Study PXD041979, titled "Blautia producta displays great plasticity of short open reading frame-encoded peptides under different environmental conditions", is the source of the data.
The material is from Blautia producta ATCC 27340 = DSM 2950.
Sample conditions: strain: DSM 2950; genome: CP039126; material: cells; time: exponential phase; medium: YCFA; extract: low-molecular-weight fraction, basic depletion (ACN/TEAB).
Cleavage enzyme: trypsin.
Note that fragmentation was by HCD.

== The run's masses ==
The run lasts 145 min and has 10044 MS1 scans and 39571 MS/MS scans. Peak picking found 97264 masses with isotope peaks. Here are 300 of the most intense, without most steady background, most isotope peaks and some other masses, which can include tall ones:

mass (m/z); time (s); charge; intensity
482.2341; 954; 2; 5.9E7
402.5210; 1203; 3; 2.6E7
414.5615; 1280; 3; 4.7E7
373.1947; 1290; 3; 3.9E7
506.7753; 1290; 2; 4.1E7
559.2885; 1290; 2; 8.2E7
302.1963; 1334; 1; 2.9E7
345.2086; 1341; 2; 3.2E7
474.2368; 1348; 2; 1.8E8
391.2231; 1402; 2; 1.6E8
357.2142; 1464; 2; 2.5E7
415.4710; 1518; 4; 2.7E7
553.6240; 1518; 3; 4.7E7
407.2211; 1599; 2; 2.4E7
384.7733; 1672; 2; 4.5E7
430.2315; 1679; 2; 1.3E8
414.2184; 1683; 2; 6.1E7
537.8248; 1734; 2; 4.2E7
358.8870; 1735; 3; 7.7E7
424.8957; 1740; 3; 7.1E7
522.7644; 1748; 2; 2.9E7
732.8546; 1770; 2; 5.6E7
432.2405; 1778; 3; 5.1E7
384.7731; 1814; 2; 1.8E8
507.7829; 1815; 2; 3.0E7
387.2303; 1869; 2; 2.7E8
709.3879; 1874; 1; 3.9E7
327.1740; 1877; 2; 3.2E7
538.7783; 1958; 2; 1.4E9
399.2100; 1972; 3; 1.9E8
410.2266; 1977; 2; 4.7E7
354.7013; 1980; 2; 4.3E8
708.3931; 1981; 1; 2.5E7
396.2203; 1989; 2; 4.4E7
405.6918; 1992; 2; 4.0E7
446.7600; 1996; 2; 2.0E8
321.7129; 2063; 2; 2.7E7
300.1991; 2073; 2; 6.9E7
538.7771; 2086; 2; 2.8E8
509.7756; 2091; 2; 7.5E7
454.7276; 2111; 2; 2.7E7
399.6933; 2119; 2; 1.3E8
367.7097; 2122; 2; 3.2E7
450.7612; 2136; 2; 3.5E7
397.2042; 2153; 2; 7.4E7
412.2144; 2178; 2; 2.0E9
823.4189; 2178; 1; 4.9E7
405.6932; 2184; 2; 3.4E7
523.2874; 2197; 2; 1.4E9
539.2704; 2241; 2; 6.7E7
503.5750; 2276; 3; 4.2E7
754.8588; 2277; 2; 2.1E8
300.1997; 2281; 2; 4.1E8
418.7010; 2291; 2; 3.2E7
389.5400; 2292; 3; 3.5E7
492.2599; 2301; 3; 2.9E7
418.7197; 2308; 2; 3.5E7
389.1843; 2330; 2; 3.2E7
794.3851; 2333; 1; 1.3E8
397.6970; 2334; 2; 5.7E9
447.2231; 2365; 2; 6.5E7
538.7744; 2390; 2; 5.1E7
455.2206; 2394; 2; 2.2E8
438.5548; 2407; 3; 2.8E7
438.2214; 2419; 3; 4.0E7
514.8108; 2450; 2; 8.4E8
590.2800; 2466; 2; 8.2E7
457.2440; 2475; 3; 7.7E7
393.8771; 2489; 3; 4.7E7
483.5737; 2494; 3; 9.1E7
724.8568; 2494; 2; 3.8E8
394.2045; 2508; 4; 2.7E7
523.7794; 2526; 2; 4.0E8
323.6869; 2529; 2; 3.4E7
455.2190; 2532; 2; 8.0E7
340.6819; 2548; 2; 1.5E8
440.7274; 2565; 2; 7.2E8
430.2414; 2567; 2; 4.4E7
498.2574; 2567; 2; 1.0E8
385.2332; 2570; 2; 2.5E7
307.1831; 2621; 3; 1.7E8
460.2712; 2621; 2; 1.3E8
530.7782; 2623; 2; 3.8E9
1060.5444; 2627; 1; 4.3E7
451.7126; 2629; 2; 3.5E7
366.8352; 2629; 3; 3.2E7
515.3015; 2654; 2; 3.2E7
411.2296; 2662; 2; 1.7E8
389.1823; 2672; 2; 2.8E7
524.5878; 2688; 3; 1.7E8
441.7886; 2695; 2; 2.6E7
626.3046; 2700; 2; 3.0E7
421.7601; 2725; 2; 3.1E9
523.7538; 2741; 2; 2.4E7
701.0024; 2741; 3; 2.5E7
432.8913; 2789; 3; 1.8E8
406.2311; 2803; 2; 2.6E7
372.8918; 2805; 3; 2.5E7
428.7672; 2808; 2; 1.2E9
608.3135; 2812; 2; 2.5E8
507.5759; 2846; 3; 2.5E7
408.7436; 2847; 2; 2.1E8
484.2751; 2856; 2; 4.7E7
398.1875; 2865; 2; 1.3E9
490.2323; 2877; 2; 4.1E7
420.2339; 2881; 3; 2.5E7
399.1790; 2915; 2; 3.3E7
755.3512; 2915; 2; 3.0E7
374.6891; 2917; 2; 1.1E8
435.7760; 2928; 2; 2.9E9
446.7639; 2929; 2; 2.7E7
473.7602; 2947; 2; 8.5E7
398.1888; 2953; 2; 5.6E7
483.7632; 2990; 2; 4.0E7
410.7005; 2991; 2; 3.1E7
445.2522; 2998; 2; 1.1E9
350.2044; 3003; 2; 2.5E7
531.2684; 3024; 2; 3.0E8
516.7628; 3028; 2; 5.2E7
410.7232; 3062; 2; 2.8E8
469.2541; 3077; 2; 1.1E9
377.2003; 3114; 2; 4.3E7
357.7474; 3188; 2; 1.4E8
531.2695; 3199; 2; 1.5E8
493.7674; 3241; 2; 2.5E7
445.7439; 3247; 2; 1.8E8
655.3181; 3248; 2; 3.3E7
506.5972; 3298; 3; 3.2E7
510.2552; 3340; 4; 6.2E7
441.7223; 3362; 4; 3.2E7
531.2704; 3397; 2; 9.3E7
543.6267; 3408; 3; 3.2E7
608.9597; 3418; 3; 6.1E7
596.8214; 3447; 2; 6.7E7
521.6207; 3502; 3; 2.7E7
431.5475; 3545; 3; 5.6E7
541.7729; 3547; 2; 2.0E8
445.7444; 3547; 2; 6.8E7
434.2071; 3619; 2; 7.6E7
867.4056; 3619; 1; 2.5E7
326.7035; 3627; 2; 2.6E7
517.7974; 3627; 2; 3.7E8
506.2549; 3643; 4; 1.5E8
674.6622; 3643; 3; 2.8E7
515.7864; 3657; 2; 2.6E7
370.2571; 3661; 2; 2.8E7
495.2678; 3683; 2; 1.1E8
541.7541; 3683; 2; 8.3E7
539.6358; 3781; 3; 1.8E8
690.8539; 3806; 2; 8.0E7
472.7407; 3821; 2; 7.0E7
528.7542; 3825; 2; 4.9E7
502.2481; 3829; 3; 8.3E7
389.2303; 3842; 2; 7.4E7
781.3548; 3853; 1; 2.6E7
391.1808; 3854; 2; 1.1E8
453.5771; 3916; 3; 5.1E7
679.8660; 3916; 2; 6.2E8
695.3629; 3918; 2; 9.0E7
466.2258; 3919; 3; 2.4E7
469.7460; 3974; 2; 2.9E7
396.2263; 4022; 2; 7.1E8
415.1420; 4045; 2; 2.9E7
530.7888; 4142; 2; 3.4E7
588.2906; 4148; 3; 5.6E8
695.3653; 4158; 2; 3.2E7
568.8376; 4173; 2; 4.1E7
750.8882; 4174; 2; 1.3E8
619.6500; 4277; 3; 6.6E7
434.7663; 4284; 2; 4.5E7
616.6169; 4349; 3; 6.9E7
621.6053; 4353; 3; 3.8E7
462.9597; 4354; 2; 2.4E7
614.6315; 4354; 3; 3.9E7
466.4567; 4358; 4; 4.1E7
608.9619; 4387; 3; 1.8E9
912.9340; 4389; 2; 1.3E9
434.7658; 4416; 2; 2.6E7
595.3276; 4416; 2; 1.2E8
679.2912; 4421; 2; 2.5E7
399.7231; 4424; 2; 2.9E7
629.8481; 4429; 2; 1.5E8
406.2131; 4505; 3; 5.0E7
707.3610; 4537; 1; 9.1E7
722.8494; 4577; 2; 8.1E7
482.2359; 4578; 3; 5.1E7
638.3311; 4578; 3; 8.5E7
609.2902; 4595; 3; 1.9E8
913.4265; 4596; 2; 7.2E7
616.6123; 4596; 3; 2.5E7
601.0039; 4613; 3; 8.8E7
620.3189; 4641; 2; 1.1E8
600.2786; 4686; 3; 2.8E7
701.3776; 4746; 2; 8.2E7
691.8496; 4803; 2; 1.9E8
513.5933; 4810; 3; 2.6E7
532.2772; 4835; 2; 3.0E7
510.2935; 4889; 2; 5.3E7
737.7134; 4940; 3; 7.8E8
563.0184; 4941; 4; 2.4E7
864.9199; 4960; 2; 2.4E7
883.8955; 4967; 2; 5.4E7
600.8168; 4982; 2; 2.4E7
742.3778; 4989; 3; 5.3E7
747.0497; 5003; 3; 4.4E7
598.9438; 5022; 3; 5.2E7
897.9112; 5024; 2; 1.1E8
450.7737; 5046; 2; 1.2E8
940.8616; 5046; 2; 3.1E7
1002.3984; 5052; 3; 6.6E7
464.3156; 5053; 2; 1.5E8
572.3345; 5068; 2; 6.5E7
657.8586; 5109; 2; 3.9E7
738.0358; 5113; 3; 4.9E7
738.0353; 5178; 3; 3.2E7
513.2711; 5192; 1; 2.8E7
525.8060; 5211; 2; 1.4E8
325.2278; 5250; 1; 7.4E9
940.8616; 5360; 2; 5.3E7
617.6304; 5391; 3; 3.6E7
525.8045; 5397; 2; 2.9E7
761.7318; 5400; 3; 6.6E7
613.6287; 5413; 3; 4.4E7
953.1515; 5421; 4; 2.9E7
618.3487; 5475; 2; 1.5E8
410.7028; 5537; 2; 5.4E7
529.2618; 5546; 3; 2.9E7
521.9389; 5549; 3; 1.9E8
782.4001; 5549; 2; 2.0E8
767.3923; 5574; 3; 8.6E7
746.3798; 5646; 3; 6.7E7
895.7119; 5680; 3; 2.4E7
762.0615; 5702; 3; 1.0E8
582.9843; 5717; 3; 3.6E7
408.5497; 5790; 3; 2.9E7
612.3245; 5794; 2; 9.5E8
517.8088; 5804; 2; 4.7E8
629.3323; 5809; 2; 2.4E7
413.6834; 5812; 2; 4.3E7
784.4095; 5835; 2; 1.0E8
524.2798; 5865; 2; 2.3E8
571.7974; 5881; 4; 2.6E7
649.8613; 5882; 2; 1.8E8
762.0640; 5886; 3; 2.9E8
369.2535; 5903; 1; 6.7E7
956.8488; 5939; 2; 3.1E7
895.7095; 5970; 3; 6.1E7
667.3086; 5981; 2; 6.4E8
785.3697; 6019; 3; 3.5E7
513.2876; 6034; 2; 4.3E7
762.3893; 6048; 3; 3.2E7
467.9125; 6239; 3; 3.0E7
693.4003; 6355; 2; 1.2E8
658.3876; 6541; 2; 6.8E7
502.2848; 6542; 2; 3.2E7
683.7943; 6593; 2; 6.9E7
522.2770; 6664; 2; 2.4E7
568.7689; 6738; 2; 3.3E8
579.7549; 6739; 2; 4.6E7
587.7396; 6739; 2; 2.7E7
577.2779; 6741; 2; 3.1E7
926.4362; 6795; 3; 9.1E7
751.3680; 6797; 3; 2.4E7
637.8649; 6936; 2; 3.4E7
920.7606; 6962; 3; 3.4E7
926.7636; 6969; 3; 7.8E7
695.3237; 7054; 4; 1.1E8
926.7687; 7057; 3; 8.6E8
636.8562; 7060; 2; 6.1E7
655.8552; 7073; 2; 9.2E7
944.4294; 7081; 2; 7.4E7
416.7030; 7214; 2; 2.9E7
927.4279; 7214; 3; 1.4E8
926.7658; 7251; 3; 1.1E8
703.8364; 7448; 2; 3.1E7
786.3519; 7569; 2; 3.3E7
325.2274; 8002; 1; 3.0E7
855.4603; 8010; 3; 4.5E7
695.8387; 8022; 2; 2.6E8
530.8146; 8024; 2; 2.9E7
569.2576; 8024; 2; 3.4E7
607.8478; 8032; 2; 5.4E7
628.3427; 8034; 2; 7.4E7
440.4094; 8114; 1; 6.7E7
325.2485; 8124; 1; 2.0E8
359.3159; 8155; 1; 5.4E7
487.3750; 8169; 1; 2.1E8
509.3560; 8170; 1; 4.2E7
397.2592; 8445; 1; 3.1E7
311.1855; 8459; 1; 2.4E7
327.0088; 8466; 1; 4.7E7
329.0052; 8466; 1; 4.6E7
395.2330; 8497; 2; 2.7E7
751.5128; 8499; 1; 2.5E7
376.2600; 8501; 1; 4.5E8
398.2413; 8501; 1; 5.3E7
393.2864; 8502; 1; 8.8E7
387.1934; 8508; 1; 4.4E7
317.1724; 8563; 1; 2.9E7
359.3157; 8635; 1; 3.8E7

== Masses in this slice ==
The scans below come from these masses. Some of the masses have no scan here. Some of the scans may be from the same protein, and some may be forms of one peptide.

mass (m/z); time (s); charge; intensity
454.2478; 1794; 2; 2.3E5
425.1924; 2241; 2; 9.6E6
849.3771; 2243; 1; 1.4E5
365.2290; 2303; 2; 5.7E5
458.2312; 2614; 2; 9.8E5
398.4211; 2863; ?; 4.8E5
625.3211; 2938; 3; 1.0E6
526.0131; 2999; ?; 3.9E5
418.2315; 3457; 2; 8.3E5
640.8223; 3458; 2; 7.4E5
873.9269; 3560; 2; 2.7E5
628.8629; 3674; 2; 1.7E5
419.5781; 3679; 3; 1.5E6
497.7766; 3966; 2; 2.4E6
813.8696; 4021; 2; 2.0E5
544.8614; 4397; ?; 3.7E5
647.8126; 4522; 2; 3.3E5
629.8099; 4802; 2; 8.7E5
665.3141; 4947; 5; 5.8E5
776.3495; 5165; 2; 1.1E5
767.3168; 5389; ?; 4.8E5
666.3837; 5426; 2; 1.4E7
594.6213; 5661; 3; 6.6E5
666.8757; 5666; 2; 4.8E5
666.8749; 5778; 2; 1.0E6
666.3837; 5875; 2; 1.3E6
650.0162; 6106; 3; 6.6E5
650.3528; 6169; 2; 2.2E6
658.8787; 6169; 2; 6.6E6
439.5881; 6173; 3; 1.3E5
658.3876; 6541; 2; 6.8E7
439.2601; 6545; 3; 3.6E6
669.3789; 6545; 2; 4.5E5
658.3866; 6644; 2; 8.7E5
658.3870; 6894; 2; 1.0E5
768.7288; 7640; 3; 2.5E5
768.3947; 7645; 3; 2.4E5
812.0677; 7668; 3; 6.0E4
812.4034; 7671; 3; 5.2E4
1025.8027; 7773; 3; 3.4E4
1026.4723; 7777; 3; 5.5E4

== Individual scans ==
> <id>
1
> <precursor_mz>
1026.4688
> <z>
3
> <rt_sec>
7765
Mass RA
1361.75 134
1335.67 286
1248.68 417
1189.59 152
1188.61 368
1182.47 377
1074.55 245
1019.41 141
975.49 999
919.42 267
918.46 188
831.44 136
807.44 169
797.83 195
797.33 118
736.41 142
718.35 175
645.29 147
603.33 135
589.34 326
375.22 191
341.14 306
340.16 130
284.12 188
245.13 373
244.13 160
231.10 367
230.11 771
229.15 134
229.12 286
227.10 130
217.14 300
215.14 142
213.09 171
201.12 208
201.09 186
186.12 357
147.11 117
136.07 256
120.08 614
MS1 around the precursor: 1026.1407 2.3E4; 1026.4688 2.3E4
Peptide matches:
- MIVDGEMDQYPENAFFNVGSIDEVVEK isolated at M+2 | moderate
- MIVDGEMDQYPEN[Deamidated]AFFNVGSIDEVVEK isolated at M+1 | very low
From: ATP synthase subunit beta (atpD, A0ABX6J4I0)
Peak annotations (best match): 120.08 is Imm-F, 136.07 is Imm-Y, 147.11 is y1+, 201.12 is internal SI, 217.14 is a2+, 227.10 is internal PE, 229.12 is internal ID, 244.13 is internal VGS, 245.13 is b2+, 341.14 is internal PEN, 375.22 is y3+, 603.33 is y5+, 645.29 is b6+, 718.35 is y6+, 831.44 is y7+, 918.46 is y8+, 975.49 is y9+, 1019.41 is b9+, 1074.55 is y10+, 1182.47 is b10+, 1188.61 is y11+, 1335.67 is y12+

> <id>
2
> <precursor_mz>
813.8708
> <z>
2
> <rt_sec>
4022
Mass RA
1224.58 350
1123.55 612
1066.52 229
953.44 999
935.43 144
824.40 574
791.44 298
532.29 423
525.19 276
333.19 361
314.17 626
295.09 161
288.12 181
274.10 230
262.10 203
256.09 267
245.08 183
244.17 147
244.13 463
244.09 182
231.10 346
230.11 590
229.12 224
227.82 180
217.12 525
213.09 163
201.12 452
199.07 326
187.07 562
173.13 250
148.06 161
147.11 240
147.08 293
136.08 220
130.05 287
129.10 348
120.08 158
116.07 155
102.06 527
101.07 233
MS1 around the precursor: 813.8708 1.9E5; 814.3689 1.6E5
Peptide matches:
- ESGETGIEYEAQWK | very high
From: M20 family metallopeptidase (GXM18_16055, A0ABX6JDM5)
Peak annotations: 101.07 is Imm-Q, 102.06 is a1+, 129.10 is y1-H2O+, 136.08 is Imm-Y, 147.11 is y1+, 187.07 is internal GE, 199.07 is b2-H2O+, 213.09 is internal ET-H2O, 231.10 is internal ET, 256.09 is b3-H2O+, 274.10 is b3+, 288.12 is internal GET, 333.19 is y2+, 532.29 is y4+, 824.40 is y6+, 935.43 is y7-H2O+, 953.44 is y7+, 1066.52 is y8+, 1123.55 is y9+, 1224.58 is y10+

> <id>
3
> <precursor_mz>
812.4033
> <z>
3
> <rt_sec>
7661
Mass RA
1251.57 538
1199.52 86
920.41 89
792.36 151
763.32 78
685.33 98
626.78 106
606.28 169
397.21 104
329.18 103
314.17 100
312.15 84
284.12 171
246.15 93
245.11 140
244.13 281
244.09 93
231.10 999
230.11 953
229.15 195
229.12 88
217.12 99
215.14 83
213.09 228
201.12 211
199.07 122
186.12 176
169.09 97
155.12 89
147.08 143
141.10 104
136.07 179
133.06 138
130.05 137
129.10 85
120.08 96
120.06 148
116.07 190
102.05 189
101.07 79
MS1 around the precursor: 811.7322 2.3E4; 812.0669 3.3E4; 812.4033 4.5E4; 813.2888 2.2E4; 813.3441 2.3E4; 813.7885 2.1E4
Peptide matches:
- NAEALWGIDVIPAYQWASSDAR isolated at M+2 | high
From: M20 family metallopeptidase (GXM18_16055, A0ABX6JDM5)
Peak annotations: 101.07 is Imm-Q, 102.05 is Imm-E, 136.07 is Imm-Y, 246.15 is y2+, 606.28 is y6+, 685.33 is b6+, 792.36 is y7+, 920.41 is y8+, 1251.57 is y11+

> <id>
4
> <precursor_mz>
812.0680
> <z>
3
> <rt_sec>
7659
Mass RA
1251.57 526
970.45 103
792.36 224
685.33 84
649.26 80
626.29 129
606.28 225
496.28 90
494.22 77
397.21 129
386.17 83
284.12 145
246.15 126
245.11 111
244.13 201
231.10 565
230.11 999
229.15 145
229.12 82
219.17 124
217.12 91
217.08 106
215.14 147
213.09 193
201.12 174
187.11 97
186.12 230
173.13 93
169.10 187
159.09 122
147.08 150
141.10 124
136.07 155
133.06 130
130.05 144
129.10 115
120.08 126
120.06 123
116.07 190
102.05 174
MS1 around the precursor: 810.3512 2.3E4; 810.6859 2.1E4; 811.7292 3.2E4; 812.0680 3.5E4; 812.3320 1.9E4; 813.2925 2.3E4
Peptide matches:
- NAEALWGIDVIPAYQWASSDAR isolated at M+1 | high
From: M20 family metallopeptidase (GXM18_16055, A0ABX6JDM5)
Peak annotations: 102.05 is Imm-E, 136.07 is Imm-Y, 159.09 is Imm-W, 246.15 is y2+, 386.17 is b4+, 606.28 is y6+, 626.29 is y11++, 685.33 is b6+, 792.36 is y7+, 970.45 is b9+, 1251.57 is y11+

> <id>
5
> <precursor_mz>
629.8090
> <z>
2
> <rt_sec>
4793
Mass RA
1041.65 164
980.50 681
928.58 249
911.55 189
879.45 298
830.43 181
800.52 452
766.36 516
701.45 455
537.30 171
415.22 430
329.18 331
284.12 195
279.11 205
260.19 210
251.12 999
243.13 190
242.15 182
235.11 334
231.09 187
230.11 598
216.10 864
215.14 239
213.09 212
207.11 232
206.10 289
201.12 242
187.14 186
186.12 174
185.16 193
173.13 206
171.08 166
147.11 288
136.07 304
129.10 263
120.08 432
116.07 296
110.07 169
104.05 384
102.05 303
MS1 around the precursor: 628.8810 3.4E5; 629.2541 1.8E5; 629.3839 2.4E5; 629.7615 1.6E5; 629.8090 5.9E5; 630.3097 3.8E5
Peptide matches:
- MFTINDNYLK | very high
From: LL-diaminopimelate aminotransferase (dapL, A0ABX6JCH6)
Peak annotations: 104.05 is Imm-M, 120.08 is Imm-F, 129.10 is y1-H2O+, 136.07 is Imm-Y, 147.11 is y1+, 251.12 is a2+, 260.19 is y2+, 279.11 is b2+, 537.30 is y4+, 766.36 is y6+, 879.45 is y7+, 980.50 is y8+
Further peaks fit a co-eluting peptide: TNLQVVQTILK, 2+, precursor 628.88. Ions: 216.10 is b2+, 329.18 is b3+, 701.45 is y6+, 800.52 is y7+, 928.58 is y8+

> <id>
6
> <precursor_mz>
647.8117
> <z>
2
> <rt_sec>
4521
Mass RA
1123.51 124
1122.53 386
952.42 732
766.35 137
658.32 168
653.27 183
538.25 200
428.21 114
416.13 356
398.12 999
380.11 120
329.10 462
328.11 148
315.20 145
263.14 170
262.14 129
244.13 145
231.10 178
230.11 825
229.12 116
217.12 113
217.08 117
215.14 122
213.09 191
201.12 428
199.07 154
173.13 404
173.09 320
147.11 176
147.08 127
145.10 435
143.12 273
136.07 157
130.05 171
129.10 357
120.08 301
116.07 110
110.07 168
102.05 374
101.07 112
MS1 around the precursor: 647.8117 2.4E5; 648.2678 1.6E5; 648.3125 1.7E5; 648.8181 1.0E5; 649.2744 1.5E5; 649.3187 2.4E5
Peptide matches:
- TAGIGEIDFEDK | very high
From: Ferredoxin (GXM18_00745, A0ABX6J238)
Peak annotations: 102.05 is Imm-E, 120.08 is Imm-F, 129.10 is y1-H2O+, 145.10 is a2+, 147.11 is y1+, 173.09 is b2+, 230.11 is b3+, 244.13 is y2-H2O+, 262.14 is y2+, 538.25 is y4+, 653.27 is y5+, 766.35 is y6+, 952.42 is y8+, 1122.53 is y10+

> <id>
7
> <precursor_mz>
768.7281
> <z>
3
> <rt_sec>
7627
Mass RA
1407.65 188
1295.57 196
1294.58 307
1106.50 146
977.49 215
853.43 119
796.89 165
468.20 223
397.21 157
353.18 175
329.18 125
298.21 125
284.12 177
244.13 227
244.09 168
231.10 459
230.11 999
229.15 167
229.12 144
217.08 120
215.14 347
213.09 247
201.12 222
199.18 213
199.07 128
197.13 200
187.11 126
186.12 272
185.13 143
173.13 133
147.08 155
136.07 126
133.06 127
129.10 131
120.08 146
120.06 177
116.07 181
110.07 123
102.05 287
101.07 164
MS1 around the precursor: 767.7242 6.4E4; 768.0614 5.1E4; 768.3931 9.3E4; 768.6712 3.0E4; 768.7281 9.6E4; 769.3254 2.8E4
Peptide matches:
- ELQDIIAILGMEELSEEDKK isolated at M+1 | low
From: ATP synthase subunit beta (atpD, A0ABX6J4I0), if the peptide is right
Peak annotations: 101.07 is Imm-Q, 102.05 is a1+, 129.10 is y1-H2O+, 187.11 is y3-NH3++, 215.14 is a2+, 298.21 is internal IIA, 353.18 is b3-H2O+, 468.20 is b4-H2O+, 977.49 is y8+, 1106.50 is y9+, 1294.58 is y11+, 1407.65 is y12+

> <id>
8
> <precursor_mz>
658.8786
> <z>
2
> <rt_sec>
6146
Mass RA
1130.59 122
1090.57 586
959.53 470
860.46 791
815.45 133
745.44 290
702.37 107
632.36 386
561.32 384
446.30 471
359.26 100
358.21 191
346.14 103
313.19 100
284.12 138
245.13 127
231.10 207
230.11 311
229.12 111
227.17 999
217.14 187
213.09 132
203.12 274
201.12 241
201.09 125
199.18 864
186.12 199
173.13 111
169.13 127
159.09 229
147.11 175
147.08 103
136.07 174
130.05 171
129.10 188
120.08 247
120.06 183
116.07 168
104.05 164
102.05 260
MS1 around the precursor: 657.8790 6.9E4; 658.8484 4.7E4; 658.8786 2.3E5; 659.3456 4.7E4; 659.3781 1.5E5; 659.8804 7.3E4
Peptide matches:
- ILMVDLAN[Deamidated]SLVK | very high
From: CooT family nickel-binding protein (GXM18_01105, A0ABX6J5T5)
Peak annotations: 104.05 is Imm-M, 129.10 is y1-H2O+, 147.11 is y1+, 173.13 is internal SL-CO, 199.18 is a2+, 201.12 is internal SL, 217.14 is internal LM-CO, 227.17 is b2+, 229.12 is internal DL, 245.13 is internal LM, 346.14 is internal MVD, 358.21 is b3+, 359.26 is y3+, 446.30 is y4+, 561.32 is y5+, 632.36 is y6+, 745.44 is y7+, 860.46 is y8+, 959.53 is y9+, 1090.57 is y10+

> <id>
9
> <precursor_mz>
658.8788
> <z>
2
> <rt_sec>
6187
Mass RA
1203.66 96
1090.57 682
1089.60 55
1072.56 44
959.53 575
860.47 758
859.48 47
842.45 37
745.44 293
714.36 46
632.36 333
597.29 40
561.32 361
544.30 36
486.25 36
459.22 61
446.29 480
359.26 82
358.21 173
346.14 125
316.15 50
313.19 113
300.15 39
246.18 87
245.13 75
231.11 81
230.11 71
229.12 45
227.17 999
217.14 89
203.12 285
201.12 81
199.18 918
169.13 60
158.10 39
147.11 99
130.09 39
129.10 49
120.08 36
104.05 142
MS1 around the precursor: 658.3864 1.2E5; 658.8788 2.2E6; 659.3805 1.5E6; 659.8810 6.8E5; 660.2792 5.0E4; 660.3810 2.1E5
Same precursor as scan 8. Recurring here: scan 8's y3+, y4+, y5+, y6+, y7+, y8+, y9+ and y10+.
Peptide matches:
- ILMVDLAN[Deamidated]SLVK | very high
From: CooT family nickel-binding protein (GXM18_01105, A0ABX6J5T5)
Peak annotations: 104.05 is Imm-M, 129.10 is y1-H2O+, 130.09 is y1-NH3+, 147.11 is y1+, 199.18 is a2+, 201.12 is internal SL, 203.12 is internal MV-CO, 217.14 is internal LM-CO, 227.17 is b2+, 229.12 is internal DL, 231.11 is internal MV, 245.13 is internal LM, 246.18 is y2+, 300.15 is internal DLA, 316.15 is internal N[Deamidated]SL, 346.14 is internal MVD, 358.21 is b3+, 359.26 is y3+, 446.29 is y4+, 544.30 is y5-NH3+, 561.32 is y5+, 632.36 is y6+, 745.44 is y7+, 842.45 is y8-H2O+, 860.47 is y8+, 959.53 is y9+, 1072.56 is y10-H2O+, 1090.57 is y10+, 1203.66 is y11+

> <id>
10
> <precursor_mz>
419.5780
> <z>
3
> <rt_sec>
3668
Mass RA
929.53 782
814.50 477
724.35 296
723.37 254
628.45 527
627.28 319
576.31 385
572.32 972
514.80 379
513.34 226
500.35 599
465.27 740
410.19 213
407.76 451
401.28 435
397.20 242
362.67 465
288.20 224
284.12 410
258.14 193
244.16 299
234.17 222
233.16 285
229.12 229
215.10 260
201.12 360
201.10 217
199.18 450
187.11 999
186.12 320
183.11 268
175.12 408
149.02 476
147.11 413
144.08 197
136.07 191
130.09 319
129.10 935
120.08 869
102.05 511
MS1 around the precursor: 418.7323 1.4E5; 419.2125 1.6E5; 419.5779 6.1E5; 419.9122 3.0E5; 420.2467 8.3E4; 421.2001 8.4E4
Peptide matches:
- IDVDGEKVILR | very high
From: CooT family nickel-binding protein (GXM18_01105, A0ABX6J5T5)
Peak annotations: 102.05 is Imm-E, 175.12 is y1+, 201.12 is a2+, 229.12 is b2+, 288.20 is y2+, 401.28 is y3+, 407.76 is y7++, 465.27 is y8++, 500.35 is y4+, 514.80 is y9++, 572.32 is y10++, 628.45 is y5+, 814.50 is y7+, 929.53 is y8+

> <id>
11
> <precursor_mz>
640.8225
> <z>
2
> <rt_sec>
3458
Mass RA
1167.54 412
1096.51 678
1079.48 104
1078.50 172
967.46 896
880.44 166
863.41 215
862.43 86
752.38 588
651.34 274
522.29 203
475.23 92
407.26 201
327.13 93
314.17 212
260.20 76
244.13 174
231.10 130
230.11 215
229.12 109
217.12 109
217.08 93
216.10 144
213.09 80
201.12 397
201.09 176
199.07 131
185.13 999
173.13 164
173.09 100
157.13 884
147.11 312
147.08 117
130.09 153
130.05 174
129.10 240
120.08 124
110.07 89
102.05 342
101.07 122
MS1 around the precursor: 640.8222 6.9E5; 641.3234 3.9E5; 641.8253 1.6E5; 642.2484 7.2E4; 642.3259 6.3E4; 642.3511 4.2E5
Peptide matches:
- LAESQTEDFIK | very high
From: M20 family metallopeptidase (GXM18_16055, A0ABX6JDM5)
Peak annotations: 101.07 is Imm-Q, 102.05 is Imm-E, 120.08 is Imm-F, 129.10 is y1-H2O+, 130.09 is y1-NH3+, 147.11 is y1+, 157.13 is a2+, 173.09 is internal AE-CO, 185.13 is b2+, 199.07 is internal ES-H2O, 201.09 is internal AE, 213.09 is internal TE-H2O, 216.10 is internal SQ, 217.08 is internal ES, 230.11 is internal QT, 231.10 is internal TE, 260.20 is y2+, 314.17 is b3+, 407.26 is y3+, 475.23 is y8-H2O++, 522.29 is y4+, 651.34 is y5+, 752.38 is y6+, 862.43 is y7-H2O+, 863.41 is y7-NH3+, 880.44 is y7+, 967.46 is y8+, 1078.50 is y9-H2O+, 1079.48 is y9-NH3+, 1096.51 is y9+, 1167.54 is y10+

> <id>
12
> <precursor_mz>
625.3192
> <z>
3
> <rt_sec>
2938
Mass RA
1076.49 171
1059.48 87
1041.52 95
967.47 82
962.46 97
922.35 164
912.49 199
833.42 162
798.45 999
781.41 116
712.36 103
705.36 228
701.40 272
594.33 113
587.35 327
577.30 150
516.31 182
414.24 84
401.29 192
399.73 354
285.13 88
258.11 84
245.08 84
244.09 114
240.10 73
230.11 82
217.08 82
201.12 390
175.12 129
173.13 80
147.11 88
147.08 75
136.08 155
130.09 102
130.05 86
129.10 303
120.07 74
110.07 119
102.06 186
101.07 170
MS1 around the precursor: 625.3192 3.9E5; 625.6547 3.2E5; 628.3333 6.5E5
Peptide matches:
- KVADYQQENPNADIIR | very high
From: LL-diaminopimelate aminotransferase (dapL, A0ABX6JCH6)
Peak annotations: 101.07 is Imm-Q, 102.06 is Imm-E, 136.08 is Imm-Y, 175.12 is y1+, 230.11 is internal QE-CO, 240.10 is internal QE-H2O, 244.09 is internal EN, 258.11 is internal QE, 399.73 is y7++, 401.29 is y3+, 414.24 is b4+, 516.31 is y4+, 577.30 is b5+, 587.35 is y5+, 701.40 is y6+, 705.36 is b6+, 781.41 is y7-NH3+, 798.45 is y7+, 833.42 is b7+, 912.49 is y8+, 962.46 is b8+, 1041.52 is y9+, 1059.48 is b9-NH3+, 1076.49 is b9+

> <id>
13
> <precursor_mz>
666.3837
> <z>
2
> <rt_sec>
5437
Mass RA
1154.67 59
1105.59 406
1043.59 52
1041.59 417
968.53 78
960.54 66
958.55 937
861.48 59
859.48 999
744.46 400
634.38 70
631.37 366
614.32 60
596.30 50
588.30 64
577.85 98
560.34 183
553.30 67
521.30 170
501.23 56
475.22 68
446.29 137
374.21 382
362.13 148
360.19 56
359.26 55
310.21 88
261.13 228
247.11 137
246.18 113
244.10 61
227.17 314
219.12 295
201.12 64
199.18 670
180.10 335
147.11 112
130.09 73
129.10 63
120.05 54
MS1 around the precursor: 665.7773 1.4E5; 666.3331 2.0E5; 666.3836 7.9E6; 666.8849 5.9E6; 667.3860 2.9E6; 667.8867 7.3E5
Relative to scan 9, the neutral mass is about 15.01 Da heavier. The peaks in common include scan 9's b2+, y1+, y2+, y3+ and y4+. Shifted by that mass: scan 9's y10+ to 1105.59.
Peptide matches:
- ILM[Oxidation]VDLANSLVK | very high
From: CooT family nickel-binding protein (GXM18_01105, A0ABX6J5T5)
Peak annotations: 129.10 is y1-H2O+, 130.09 is y1-NH3+, 147.11 is y1+, 199.18 is a2+, 201.12 is internal SL, 219.12 is internal M[Oxidation]V-CO, 227.17 is b2+, 246.18 is y2+, 247.11 is internal M[Oxidation]V, 261.13 is internal LM[Oxidation], 310.21 is b3-CH4SO+, 359.26 is y3+, 360.19 is internal LM[Oxidation]V, 362.13 is internal M[Oxidation]VD, 374.21 is b3+, 446.29 is y4+, 475.22 is internal LM[Oxidation]VD, 521.30 is y10-CH4SO++, 553.30 is y10++, 560.34 is y5+, 588.30 is b5+, 631.37 is y6+, 634.38 is prec-CH4SO++, 744.46 is y7+, 859.48 is y8+, 958.55 is y9+, 1041.59 is y10-CH4SO+, 1105.59 is y10+, 1154.67 is y11-CH4SO+

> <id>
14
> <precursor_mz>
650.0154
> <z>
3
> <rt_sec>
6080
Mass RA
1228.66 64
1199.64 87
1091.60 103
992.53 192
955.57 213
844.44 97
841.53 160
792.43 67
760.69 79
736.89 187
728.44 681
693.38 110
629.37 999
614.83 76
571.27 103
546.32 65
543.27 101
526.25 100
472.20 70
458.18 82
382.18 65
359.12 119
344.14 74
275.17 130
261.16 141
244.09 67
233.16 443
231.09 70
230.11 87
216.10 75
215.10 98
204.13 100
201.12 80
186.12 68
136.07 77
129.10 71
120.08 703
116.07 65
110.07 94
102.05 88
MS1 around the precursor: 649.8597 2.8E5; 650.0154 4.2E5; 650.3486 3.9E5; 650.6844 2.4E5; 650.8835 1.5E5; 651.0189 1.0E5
Peptide matches:
- FLSQPFHVAEVFTGIAGK | very high
From: ATP synthase subunit beta (atpD, A0ABX6J4I0)
Peak annotations: 102.05 is Imm-E, 110.07 is Imm-H, 120.08 is Imm-F, 129.10 is y1-H2O+, 186.12 is y2-H2O+, 204.13 is y2+, 233.16 is a2+, 261.16 is b2+, 275.17 is y3+, 382.18 is internal PFH, 546.32 is y6+, 614.83 is y12++, 693.38 is y7+, 736.89 is y14++, 844.44 is y16++, 992.53 is y10+, 1091.60 is y11+, 1228.66 is y12+

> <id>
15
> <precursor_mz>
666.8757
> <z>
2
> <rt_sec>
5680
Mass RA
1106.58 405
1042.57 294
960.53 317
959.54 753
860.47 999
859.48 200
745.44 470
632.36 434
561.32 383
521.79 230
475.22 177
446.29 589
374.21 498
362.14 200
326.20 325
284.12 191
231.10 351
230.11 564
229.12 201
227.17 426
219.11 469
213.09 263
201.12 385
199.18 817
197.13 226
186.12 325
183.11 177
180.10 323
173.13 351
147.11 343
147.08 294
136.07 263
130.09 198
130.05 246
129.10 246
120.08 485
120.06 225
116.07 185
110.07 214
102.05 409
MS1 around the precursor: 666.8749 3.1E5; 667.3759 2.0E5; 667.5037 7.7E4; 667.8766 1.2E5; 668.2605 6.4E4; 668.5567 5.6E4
Relative to scan 13, this peptide measures about 0.98 Da heavier. Recurring here: that scan's b2+, b3+, y1+ and y4+. Moved by the same mass: that scan's y5+ to 561.32, y6+ to 632.36, y7+ to 745.44, y8+ to 860.47, y9+ to 959.54.
Peptide matches:
- ILM[Oxidation]VDLAN[Deamidated]SLVK | very high
From: CooT family nickel-binding protein (GXM18_01105, A0ABX6J5T5)
Peak annotations: 129.10 is y1-H2O+, 130.09 is y1-NH3+, 147.11 is y1+, 173.13 is internal SL-CO, 183.11 is internal SL-H2O, 199.18 is a2+, 201.12 is internal SL, 227.17 is b2+, 229.12 is internal DL, 362.14 is internal M[Oxidation]VD, 374.21 is b3+, 446.29 is y4+, 475.22 is internal LM[Oxidation]VD, 561.32 is y5+, 632.36 is y6+, 745.44 is y7+, 860.47 is y8+, 959.54 is y9+, 1042.57 is y10-CH4SO+, 1106.58 is y10+

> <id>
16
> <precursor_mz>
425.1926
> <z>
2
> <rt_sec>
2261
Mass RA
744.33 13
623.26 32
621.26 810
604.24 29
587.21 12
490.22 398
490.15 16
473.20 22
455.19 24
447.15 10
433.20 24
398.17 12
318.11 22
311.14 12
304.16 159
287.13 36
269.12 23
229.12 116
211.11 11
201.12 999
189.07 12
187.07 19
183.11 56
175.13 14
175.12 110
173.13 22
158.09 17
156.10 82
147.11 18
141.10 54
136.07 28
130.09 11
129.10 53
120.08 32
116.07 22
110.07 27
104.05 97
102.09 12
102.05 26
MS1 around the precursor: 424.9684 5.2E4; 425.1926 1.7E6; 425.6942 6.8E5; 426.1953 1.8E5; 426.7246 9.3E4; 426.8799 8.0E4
Peptide matches:
- DIMGEER | high
From: CooT family nickel-binding protein (GXM18_01105, A0ABX6J5T5)
Peak annotations: 102.05 is Imm-E, 104.05 is Imm-M, 158.09 is y1-NH3+, 175.12 is y1+, 187.07 is internal GE, 189.07 is internal MG, 201.12 is a2+, 211.11 is b2-H2O+, 229.12 is b2+, 287.13 is y2-NH3+, 304.16 is y2+, 311.14 is y5++, 318.11 is internal MGE, 433.20 is y3+, 447.15 is internal MGEE, 473.20 is y4-NH3+, 490.22 is y4+, 604.24 is y5-NH3+, 621.26 is y5+

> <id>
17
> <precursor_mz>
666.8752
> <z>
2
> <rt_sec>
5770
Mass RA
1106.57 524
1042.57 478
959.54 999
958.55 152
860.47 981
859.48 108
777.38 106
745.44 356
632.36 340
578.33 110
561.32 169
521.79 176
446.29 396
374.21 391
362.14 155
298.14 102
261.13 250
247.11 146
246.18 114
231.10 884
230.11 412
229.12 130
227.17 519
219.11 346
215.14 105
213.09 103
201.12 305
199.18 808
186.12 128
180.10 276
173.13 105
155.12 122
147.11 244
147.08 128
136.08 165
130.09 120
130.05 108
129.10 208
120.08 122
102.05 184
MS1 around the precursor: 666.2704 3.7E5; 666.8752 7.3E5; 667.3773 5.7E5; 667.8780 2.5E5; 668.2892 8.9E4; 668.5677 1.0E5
Same precursor as scan 15, but 2 min later. Recurring here: scan 15's y1+, y4+, y5+, y6+, y7+, y8+, y9+ and y10+.
Peptide matches:
- ILM[Oxidation]VDLAN[Deamidated]SLVK | very high
From: CooT family nickel-binding protein (GXM18_01105, A0ABX6J5T5)
Peak annotations: 129.10 is y1-H2O+, 130.09 is y1-NH3+, 147.11 is y1+, 173.13 is internal SL-CO, 199.18 is a2+, 201.12 is internal SL, 219.11 is internal M[Oxidation]V-CO, 227.17 is b2+, 229.12 is internal DL, 246.18 is y2+, 247.11 is internal M[Oxidation]V, 261.13 is internal LM[Oxidation], 362.14 is internal M[Oxidation]VD, 374.21 is b3+, 446.29 is y4+, 561.32 is y5+, 632.36 is y6+, 745.44 is y7+, 860.47 is y8+, 959.54 is y9+, 1042.57 is y10-CH4SO+, 1106.57 is y10+

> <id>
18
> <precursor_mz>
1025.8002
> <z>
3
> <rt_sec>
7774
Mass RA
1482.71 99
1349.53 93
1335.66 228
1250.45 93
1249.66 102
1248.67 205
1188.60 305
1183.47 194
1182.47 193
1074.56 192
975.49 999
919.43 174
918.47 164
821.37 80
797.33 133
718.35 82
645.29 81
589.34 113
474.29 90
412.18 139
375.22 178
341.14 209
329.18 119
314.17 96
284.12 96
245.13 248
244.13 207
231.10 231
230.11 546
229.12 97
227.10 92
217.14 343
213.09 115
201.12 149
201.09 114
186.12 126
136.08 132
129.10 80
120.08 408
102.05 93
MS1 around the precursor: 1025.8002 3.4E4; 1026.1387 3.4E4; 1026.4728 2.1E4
Peptide matches:
- MIVDGEMDQYPENAFFNVGSIDEVVEK | high
From: ATP synthase subunit beta (atpD, A0ABX6J4I0)
Peak annotations: 102.05 is Imm-E, 120.08 is Imm-F, 129.10 is y1-H2O+, 136.08 is Imm-Y, 201.12 is internal SI, 217.14 is a2+, 227.10 is internal PE, 229.12 is internal ID, 244.13 is internal VGS, 245.13 is b2+, 341.14 is internal PEN, 375.22 is y3+, 412.18 is internal PENA, 474.29 is y4+, 645.29 is b6+, 718.35 is y6+, 918.47 is y8+, 975.49 is y9+, 1074.56 is y10+, 1182.47 is b10+, 1183.47 is b10+ isotope, 1188.60 is y11+, 1335.66 is y12+, 1482.71 is y13+

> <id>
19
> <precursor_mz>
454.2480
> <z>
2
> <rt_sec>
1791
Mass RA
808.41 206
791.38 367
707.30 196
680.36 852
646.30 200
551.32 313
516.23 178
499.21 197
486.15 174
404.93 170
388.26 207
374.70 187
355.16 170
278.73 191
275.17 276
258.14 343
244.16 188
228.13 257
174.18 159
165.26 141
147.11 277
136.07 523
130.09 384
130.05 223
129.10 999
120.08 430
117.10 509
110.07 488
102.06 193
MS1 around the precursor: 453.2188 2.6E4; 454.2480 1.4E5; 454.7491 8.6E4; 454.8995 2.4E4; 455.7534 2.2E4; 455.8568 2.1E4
Peptide matches:
- VQEYLQK | very high
From: ATP synthase subunit beta (atpD, A0ABX6J4I0)
Peak annotations: 102.06 is Imm-E, 129.10 is y1-H2O+, 130.09 is y1-NH3+, 136.07 is Imm-Y, 147.11 is y1+, 228.13 is b2+, 258.14 is y2-NH3+, 275.17 is y2+, 551.32 is y4+, 680.36 is y5+, 791.38 is y6-NH3+, 808.41 is y6+

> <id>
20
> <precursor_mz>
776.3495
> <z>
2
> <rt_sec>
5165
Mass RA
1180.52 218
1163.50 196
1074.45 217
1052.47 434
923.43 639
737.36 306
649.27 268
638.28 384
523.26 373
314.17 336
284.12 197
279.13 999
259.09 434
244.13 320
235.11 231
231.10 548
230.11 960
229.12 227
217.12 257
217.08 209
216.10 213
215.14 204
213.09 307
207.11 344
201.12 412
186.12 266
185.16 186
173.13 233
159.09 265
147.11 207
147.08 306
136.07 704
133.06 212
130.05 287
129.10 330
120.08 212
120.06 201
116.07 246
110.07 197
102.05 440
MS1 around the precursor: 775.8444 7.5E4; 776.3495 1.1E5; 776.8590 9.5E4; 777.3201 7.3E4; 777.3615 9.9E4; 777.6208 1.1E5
Peptide matches:
- EELQEWVDYANR | high
From: LL-diaminopimelate aminotransferase (dapL, A0ABX6JCH6)
Peak annotations: 102.05 is a1+, 136.07 is Imm-Y, 159.09 is Imm-W, 231.10 is a2+, 259.09 is b2+, 523.26 is y4+, 638.28 is y5+, 737.36 is y6+, 923.43 is y7+, 1052.47 is y8+, 1163.50 is y9-NH3+, 1180.52 is y9+

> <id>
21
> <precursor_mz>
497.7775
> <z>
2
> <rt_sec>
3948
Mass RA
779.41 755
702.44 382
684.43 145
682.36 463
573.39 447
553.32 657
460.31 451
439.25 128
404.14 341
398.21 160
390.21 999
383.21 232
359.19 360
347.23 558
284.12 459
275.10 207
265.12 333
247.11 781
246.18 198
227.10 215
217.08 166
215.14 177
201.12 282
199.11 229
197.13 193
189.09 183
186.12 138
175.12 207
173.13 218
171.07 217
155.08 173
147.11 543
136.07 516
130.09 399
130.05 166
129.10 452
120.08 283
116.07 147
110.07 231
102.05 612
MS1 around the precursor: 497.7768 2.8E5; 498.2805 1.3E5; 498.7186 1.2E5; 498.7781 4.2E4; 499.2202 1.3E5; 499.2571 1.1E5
Peptide matches:
- EYELITVK | very high
From: Ferredoxin (GXM18_00745, A0ABX6J238)
Peak annotations: 102.05 is a1+, 129.10 is y1-H2O+, 130.09 is y1-NH3+, 136.07 is Imm-Y, 147.11 is y1+, 246.18 is y2+, 265.12 is a2+, 275.10 is b2-H2O+, 347.23 is y3+, 404.14 is b3-H2O+, 460.31 is y4+, 573.39 is y5+, 684.43 is y6-H2O+, 702.44 is y6+

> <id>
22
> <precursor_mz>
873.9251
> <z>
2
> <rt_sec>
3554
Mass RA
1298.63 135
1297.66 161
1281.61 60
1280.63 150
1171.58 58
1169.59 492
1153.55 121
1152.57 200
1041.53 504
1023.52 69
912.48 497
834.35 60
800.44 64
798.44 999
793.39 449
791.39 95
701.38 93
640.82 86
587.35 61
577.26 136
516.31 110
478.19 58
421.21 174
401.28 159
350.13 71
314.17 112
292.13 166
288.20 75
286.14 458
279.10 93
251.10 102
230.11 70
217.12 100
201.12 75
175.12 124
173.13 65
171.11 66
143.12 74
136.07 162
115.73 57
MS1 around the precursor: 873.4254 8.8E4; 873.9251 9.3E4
Peptide matches:
- VADYQQENPNADIIR isolated at M+1 | very high
From: LL-diaminopimelate aminotransferase (dapL, A0ABX6JCH6)
Peak annotations: 136.07 is Imm-Y, 143.12 is a2+, 171.11 is b2+, 175.12 is y1+, 251.10 is internal DY-CO, 279.10 is internal DY, 286.14 is b3+, 288.20 is y2+, 292.13 is internal YQ, 350.13 is internal ADY, 401.28 is y3+, 478.19 is internal ADYQ, 516.31 is y4+, 577.26 is b5+, 587.35 is y5+, 640.82 is y11-NH3++, 701.38 is y6+, 798.44 is y7+, 834.35 is b7+, 912.48 is y8+, 1023.52 is y9-H2O+, 1041.53 is y9+, 1152.57 is y10-NH3+, 1169.59 is y10+

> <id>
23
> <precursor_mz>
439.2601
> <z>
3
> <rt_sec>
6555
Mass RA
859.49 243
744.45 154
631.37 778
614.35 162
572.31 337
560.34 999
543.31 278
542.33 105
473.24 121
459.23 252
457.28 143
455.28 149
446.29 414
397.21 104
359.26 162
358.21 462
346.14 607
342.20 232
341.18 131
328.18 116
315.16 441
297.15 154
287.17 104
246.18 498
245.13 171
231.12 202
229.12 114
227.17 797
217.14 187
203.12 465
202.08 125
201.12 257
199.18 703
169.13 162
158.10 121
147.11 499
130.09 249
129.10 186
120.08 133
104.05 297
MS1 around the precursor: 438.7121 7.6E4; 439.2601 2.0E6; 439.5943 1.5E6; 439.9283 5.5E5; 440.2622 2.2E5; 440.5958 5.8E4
Relative to scan 8, this peptide measures about 0.98 Da lighter. The peaks in common include that scan's b2+, b3+, y1+, y3+ and y4+. Shifted by that mass: that scan's y5+ to 560.34, y6+ to 631.37, y7+ to 744.45, y8+ to 859.49.
Peptide matches:
- ILMVDLANSLVK | very high
From: CooT family nickel-binding protein (GXM18_01105, A0ABX6J5T5)
Peak annotations: 104.05 is Imm-M, 129.10 is y1-H2O+, 130.09 is y1-NH3+, 147.11 is y1+, 199.18 is a2+, 201.12 is internal SL, 202.08 is internal NS, 203.12 is internal MV-CO, 217.14 is internal LM-CO, 227.17 is b2+, 229.12 is internal DL, 231.12 is internal MV, 245.13 is internal LM, 246.18 is y2+, 297.15 is internal NSL-H2O, 315.16 is internal NSL, 328.18 is internal VDL, 346.14 is internal MVD, 358.21 is b3+, 359.26 is y3+, 446.29 is y4+, 457.28 is b4+, 459.23 is internal LMVD, 542.33 is y5-H2O+, 543.31 is y5-NH3+, 560.34 is y5+, 572.31 is b5+, 614.35 is y6-NH3+, 631.37 is y6+, 744.45 is y7+, 859.49 is y8+

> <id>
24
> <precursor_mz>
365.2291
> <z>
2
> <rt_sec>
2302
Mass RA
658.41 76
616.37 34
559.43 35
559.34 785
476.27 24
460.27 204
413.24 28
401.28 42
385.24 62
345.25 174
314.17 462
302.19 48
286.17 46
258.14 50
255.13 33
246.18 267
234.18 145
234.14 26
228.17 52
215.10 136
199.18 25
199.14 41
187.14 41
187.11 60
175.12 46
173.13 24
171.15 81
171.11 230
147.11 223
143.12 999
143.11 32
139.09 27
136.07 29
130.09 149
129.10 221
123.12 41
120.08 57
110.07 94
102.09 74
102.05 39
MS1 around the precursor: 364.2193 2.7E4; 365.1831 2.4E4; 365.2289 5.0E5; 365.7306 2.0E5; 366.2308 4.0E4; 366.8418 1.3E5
Peptide matches:
- AVVDVVK | very high
From: Ferredoxin (GXM18_00745, A0ABX6J238)
Peak annotations: 129.10 is y1-H2O+, 130.09 is y1-NH3+, 143.12 is a2+, 147.11 is y1+, 171.11 is b2+, 171.15 is internal VV-CO, 187.11 is internal VD-CO, 199.14 is internal VV, 215.10 is internal VD, 228.17 is y2-H2O+, 246.18 is y2+, 314.17 is internal VVD, 345.25 is y3+, 413.24 is internal VVDV, 460.27 is y4+, 559.34 is y5+, 658.41 is y6+

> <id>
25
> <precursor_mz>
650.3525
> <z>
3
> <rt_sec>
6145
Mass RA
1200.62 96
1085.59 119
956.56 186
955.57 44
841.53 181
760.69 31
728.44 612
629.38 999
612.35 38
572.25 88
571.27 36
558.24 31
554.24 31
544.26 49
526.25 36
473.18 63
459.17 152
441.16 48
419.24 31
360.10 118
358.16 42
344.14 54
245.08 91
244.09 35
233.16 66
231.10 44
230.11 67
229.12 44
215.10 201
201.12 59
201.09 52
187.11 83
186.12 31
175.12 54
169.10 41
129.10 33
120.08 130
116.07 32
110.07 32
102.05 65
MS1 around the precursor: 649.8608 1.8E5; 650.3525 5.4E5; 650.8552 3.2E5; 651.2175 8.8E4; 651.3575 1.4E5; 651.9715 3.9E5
Peptide matches:
- FLSQPFHVAEVFTGIAGK isolated at M+1 | low
From: ATP synthase subunit beta (atpD, A0ABX6J4I0), if the peptide is right
Peak annotations: 102.05 is Imm-E, 110.07 is Imm-H, 120.08 is Imm-F, 129.10 is y1-H2O+, 186.12 is y2-H2O+, 187.11 is y2-NH3+, 233.16 is a2+

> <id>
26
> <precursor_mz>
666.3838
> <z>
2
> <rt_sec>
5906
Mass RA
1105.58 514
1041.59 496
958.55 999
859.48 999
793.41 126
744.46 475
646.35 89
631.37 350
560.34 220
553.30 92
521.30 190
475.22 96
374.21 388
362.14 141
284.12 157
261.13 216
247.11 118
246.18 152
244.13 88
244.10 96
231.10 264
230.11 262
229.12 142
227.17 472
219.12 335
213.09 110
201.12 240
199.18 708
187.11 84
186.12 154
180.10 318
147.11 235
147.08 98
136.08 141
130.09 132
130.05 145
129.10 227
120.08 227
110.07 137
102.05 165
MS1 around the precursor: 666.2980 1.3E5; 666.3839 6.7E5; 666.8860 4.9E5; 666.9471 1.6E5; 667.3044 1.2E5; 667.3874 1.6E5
Same precursor as scan 13, but 8 min later. Shared peaks include that scan's y2+, y5+, y6+, y7+, y8+, y9+, y10+ and y10++.
Peptide matches:
- ILM[Oxidation]VDLANSLVK | very high
From: CooT family nickel-binding protein (GXM18_01105, A0ABX6J5T5)
Peak annotations: 129.10 is y1-H2O+, 130.09 is y1-NH3+, 147.11 is y1+, 199.18 is a2+, 201.12 is internal SL, 219.12 is internal M[Oxidation]V-CO, 227.17 is b2+, 229.12 is internal DL, 246.18 is y2+, 247.11 is internal M[Oxidation]V, 261.13 is internal LM[Oxidation], 362.14 is internal M[Oxidation]VD, 374.21 is b3+, 475.22 is internal LM[Oxidation]VD, 521.30 is y10-CH4SO++, 553.30 is y10++, 560.34 is y5+, 631.37 is y6+, 744.46 is y7+, 859.48 is y8+, 958.55 is y9+, 1041.59 is y10-CH4SO+, 1105.58 is y10+

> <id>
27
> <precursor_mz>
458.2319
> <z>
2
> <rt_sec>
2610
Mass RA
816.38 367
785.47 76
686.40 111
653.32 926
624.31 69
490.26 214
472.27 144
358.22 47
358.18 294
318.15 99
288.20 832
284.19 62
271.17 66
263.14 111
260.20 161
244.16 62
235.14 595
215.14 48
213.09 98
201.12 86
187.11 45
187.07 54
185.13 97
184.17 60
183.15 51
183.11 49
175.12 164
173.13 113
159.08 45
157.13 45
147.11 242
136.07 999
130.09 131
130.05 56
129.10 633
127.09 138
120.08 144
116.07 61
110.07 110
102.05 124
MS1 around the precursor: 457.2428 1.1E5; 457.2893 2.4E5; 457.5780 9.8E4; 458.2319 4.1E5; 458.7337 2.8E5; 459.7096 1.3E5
Peptide matches:
- VYYSDLR | very high
From: Ferredoxin (GXM18_00745, A0ABX6J238)
Peak annotations: 136.07 is Imm-Y, 175.12 is y1+, 235.14 is a2+, 263.14 is b2+, 271.17 is y2-NH3+, 288.20 is y2+, 318.15 is y5-H2O++, 490.26 is y4+, 653.32 is y5+, 816.38 is y6+

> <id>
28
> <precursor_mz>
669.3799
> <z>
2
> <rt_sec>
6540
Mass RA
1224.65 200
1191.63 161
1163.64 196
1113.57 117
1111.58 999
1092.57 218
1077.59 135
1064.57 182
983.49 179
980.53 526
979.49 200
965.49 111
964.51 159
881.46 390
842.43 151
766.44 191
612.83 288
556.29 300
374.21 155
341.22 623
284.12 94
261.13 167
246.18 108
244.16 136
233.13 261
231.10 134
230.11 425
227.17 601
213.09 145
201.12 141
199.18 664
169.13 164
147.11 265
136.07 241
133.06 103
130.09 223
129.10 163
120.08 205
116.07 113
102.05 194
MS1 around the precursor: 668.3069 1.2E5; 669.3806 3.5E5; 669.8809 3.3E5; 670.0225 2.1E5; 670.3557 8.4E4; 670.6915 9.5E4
Relative to scan 23, the neutral mass is about 21.99 Da heavier. Recurring here: scan 23's b2+, y1+ and y2+. Shifted by that mass: that scan's y8+ to 881.46.
Peptide matches:
- ILMVDLANSLVK, carrying a sodium ion in place of a proton (+21.982 Da) at an undetermined site | high
From: CooT family nickel-binding protein (GXM18_01105, A0ABX6J5T5)
Peak annotations: 129.10 is y1-H2O+, 130.09 is y1-NH3+, 147.11 is y1+, 199.18 is a2+, 201.12 is internal SL, 227.17 is b2+, 246.18 is y2+, 556.29 is y10++, 612.83 is y11++, 881.46 is y8+, 979.49 is b9+, 980.53 is y9+, 1064.57 is a10+, 1092.57 is b10+, 1111.58 is y10+, 1163.64 is a11+, 1191.63 is b11+, 1224.65 is y11+

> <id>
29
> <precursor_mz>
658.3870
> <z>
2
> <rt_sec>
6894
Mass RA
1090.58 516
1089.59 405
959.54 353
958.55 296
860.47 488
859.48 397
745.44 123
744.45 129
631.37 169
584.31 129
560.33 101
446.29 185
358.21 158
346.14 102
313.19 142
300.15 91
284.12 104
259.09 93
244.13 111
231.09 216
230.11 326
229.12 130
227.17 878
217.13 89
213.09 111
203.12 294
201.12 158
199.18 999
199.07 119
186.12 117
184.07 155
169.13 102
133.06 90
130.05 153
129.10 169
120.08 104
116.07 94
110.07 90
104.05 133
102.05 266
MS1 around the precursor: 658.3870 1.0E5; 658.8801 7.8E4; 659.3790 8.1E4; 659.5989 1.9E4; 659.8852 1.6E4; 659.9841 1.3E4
The same neutral mass as scan 23, at another charge, but 6 min later. The peaks in common include that scan's b2+, b3+, y4+, y5+, y6+, y7+ and y8+.
Peptide matches:
- ILMVDLANSLVK | very high
From: CooT family nickel-binding protein (GXM18_01105, A0ABX6J5T5)
Peak annotations: 104.05 is Imm-M, 129.10 is y1-H2O+, 199.18 is a2+, 201.12 is internal SL, 227.17 is b2+, 229.12 is internal DL, 300.15 is internal DLA, 346.14 is internal MVD, 358.21 is b3+, 446.29 is y4+, 560.33 is y5+, 631.37 is y6+, 744.45 is y7+, 859.48 is y8+, 958.55 is y9+, 1089.59 is y10+

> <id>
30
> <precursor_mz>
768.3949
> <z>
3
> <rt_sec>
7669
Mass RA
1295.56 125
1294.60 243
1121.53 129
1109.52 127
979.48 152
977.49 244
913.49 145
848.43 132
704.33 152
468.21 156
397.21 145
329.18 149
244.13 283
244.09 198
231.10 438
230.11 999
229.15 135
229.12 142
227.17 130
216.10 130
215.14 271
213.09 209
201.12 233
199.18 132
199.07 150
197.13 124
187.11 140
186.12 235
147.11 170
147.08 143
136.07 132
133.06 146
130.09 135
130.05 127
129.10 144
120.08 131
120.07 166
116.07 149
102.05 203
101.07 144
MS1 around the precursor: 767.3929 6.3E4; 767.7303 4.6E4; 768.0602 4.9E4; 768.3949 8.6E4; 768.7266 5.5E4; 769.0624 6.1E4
Peptide matches:
- ELQDIIAILGMEELSEEDKK | high
From: ATP synthase subunit beta (atpD, A0ABX6J4I0)
Peak annotations: 101.07 is Imm-Q, 102.05 is a1+, 129.10 is y1-H2O+, 130.09 is y1-NH3+, 147.11 is y1+, 187.11 is y3-NH3++, 215.14 is a2+, 468.21 is b4-H2O+, 704.33 is y12++, 848.43 is y7+, 977.49 is y8+, 1294.60 is y11+

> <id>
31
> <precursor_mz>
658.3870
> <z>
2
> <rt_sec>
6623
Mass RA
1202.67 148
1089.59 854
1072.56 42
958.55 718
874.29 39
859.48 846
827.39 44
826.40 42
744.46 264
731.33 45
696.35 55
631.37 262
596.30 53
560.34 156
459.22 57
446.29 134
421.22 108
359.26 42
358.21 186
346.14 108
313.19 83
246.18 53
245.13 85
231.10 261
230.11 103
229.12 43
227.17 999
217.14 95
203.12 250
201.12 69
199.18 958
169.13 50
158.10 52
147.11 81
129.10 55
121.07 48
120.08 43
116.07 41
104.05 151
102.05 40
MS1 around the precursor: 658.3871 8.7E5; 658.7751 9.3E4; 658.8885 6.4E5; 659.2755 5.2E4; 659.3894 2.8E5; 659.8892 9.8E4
The same precursor as scan 29, but 5 min earlier. The peaks in common include scan 29's b3+, y4+, y5+, y6+, y7+, y8+, y9+ and y10+.
Peptide matches:
- ILMVDLANSLVK | very high
From: CooT family nickel-binding protein (GXM18_01105, A0ABX6J5T5)
Peak annotations: 104.05 is Imm-M, 129.10 is y1-H2O+, 147.11 is y1+, 199.18 is a2+, 201.12 is internal SL, 217.14 is internal LM-CO, 227.17 is b2+, 229.12 is internal DL, 245.13 is internal LM, 246.18 is y2+, 346.14 is internal MVD, 358.21 is b3+, 359.26 is y3+, 446.29 is y4+, 459.22 is internal LMVD, 560.34 is y5+, 631.37 is y6+, 744.46 is y7+, 859.48 is y8+, 958.55 is y9+, 1072.56 is y10-NH3+, 1089.59 is y10+, 1202.67 is y11+

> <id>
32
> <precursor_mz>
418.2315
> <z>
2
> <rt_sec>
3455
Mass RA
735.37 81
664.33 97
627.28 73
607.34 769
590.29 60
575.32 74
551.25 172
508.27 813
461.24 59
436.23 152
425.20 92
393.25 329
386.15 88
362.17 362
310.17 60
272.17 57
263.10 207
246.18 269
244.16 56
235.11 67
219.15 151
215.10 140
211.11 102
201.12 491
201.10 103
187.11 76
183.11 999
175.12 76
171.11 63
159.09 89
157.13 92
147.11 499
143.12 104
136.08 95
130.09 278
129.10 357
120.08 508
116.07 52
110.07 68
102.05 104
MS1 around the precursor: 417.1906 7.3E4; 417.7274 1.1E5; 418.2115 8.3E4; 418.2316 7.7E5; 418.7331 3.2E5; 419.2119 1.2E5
Peptide matches:
- EVVDFVK | very high
From: M20 family metallopeptidase (GXM18_16055, A0ABX6JDM5)
Peak annotations: 102.05 is a1+, 120.08 is Imm-F, 129.10 is y1-H2O+, 130.09 is y1-NH3+, 147.11 is y1+, 187.11 is internal VD-CO, 201.12 is a2+, 211.11 is b2-H2O+, 215.10 is internal VD, 235.11 is internal DF-CO, 246.18 is y2+, 263.10 is internal DF, 310.17 is b3-H2O+, 362.17 is internal VDF, 393.25 is y3+, 425.20 is b4-H2O+, 461.24 is internal VVDF, 508.27 is y4+, 607.34 is y5+

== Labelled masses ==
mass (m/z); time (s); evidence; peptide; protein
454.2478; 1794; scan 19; VQEYLQK; atpD
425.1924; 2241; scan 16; DIMGEER; CooT family nickel-binding protein (A0ABX6J5T5)
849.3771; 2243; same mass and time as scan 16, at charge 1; DIMGEER; CooT family nickel-binding protein (A0ABX6J5T5)
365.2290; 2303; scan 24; AVVDVVK; Ferredoxin (A0ABX6J238)
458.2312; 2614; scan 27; VYYSDLR; Ferredoxin (A0ABX6J238)
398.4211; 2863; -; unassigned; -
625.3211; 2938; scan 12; KVADYQQENPNADIIR; dapL
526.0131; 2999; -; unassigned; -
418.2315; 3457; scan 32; EVVDFVK; M20 family metallopeptidase (A0ABX6JDM5)
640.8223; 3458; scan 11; LAESQTEDFIK; M20 family metallopeptidase (A0ABX6JDM5)
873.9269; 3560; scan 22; VADYQQENPNADIIR isolated at M+1; dapL
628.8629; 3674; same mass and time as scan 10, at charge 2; IDVDGEKVILR; CooT family nickel-binding protein (A0ABX6J5T5)
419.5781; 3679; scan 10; IDVDGEKVILR; CooT family nickel-binding protein (A0ABX6J5T5)
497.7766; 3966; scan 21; EYELITVK; Ferredoxin (A0ABX6J238)
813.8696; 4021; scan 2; ESGETGIEYEAQWK; M20 family metallopeptidase (A0ABX6JDM5)
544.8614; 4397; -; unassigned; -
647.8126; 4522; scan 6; TAGIGEIDFEDK; Ferredoxin (A0ABX6J238)
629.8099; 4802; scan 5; MFTINDNYLK; dapL
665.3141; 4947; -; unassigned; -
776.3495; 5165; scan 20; EELQEWVDYANR; dapL
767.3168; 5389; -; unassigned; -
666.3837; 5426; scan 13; ILM[Oxidation]VDLANSLVK; CooT family nickel-binding protein (A0ABX6J5T5)
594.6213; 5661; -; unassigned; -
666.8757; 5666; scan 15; ILM[Oxidation]VDLAN[Deamidated]SLVK; CooT family nickel-binding protein (A0ABX6J5T5)
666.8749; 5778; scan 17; ILM[Oxidation]VDLAN[Deamidated]SLVK; CooT family nickel-binding protein (A0ABX6J5T5)
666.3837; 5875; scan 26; ILM[Oxidation]VDLANSLVK; CooT family nickel-binding protein (A0ABX6J5T5)
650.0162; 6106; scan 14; FLSQPFHVAEVFTGIAGK; atpD
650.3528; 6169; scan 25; FLSQPFHVAEVFTGIAGK isolated at M+1 (only a guess); atpD, if the peptide is right
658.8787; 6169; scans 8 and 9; ILMVDLAN[Deamidated]SLVK; CooT family nickel-binding protein (A0ABX6J5T5)
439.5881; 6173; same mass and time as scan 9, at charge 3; ILMVDLAN[Deamidated]SLVK; CooT family nickel-binding protein (A0ABX6J5T5)
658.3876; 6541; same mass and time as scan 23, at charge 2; ILMVDLANSLVK; CooT family nickel-binding protein (A0ABX6J5T5)
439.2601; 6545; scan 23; ILMVDLANSLVK; CooT family nickel-binding protein (A0ABX6J5T5)
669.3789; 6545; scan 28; ILMVDLANSLVK plus a sodium ion in place of a proton (+21.982 Da), site not determined; CooT family nickel-binding protein (A0ABX6J5T5)
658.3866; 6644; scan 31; ILMVDLANSLVK; CooT family nickel-binding protein (A0ABX6J5T5)
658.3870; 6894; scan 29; ILMVDLANSLVK; CooT family nickel-binding protein (A0ABX6J5T5)
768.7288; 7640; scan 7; ELQDIIAILGMEELSEEDKK isolated at M+1 (uncertain); atpD, if the peptide is right
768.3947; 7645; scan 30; ELQDIIAILGMEELSEEDKK; atpD
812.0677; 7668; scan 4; NAEALWGIDVIPAYQWASSDAR isolated at M+1; M20 family metallopeptidase (A0ABX6JDM5)
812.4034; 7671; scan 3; NAEALWGIDVIPAYQWASSDAR isolated at M+2; M20 family metallopeptidase (A0ABX6JDM5)
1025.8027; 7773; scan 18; MIVDGEMDQYPENAFFNVGSIDEVVEK; atpD
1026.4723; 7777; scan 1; MIVDGEMDQYPENAFFNVGSIDEVVEK isolated at M+2 (uncertain); atpD

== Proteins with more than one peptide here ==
- Scans 1, 14, 18, 19 and 30: 4 peptides of ATP synthase subunit beta (atpD, A0ABX6J4I0). These scans cover residues 362-368, 371-390, 401-418 and 431-457 of its 462 residues. Scans 7 and 25 may belong here too.
- Scans 2, 3, 4, 11 and 32: 4 peptides of M20 family metallopeptidase (GXM18_16055, A0ABX6JDM5). These scans cover residues 9-19, 38-44, 314-327 and 346-367 of its 417 residues.
- Scans 5, 12, 20 and 22: 4 peptides of LL-diaminopimelate aminotransferase (dapL, A0ABX6JCH6). These scans cover residues 1-10, 23-38 and 197-208 of its 404 residues.
- Scans 6, 21, 24 and 27: 4 peptides of Ferredoxin (GXM18_00745, A0ABX6J238). These scans cover residues 6-12, 29-40, 64-70 and 364-371 of its 371 residues.
- Scans 8, 9, 10, 13, 15, 16, 17, 23, 26, 28, 29 and 31: 3 peptides of CooT family nickel-binding protein (GXM18_01105, A0ABX6J5T5). These scans cover residues 22-39 and 45-56 of its 60 residues.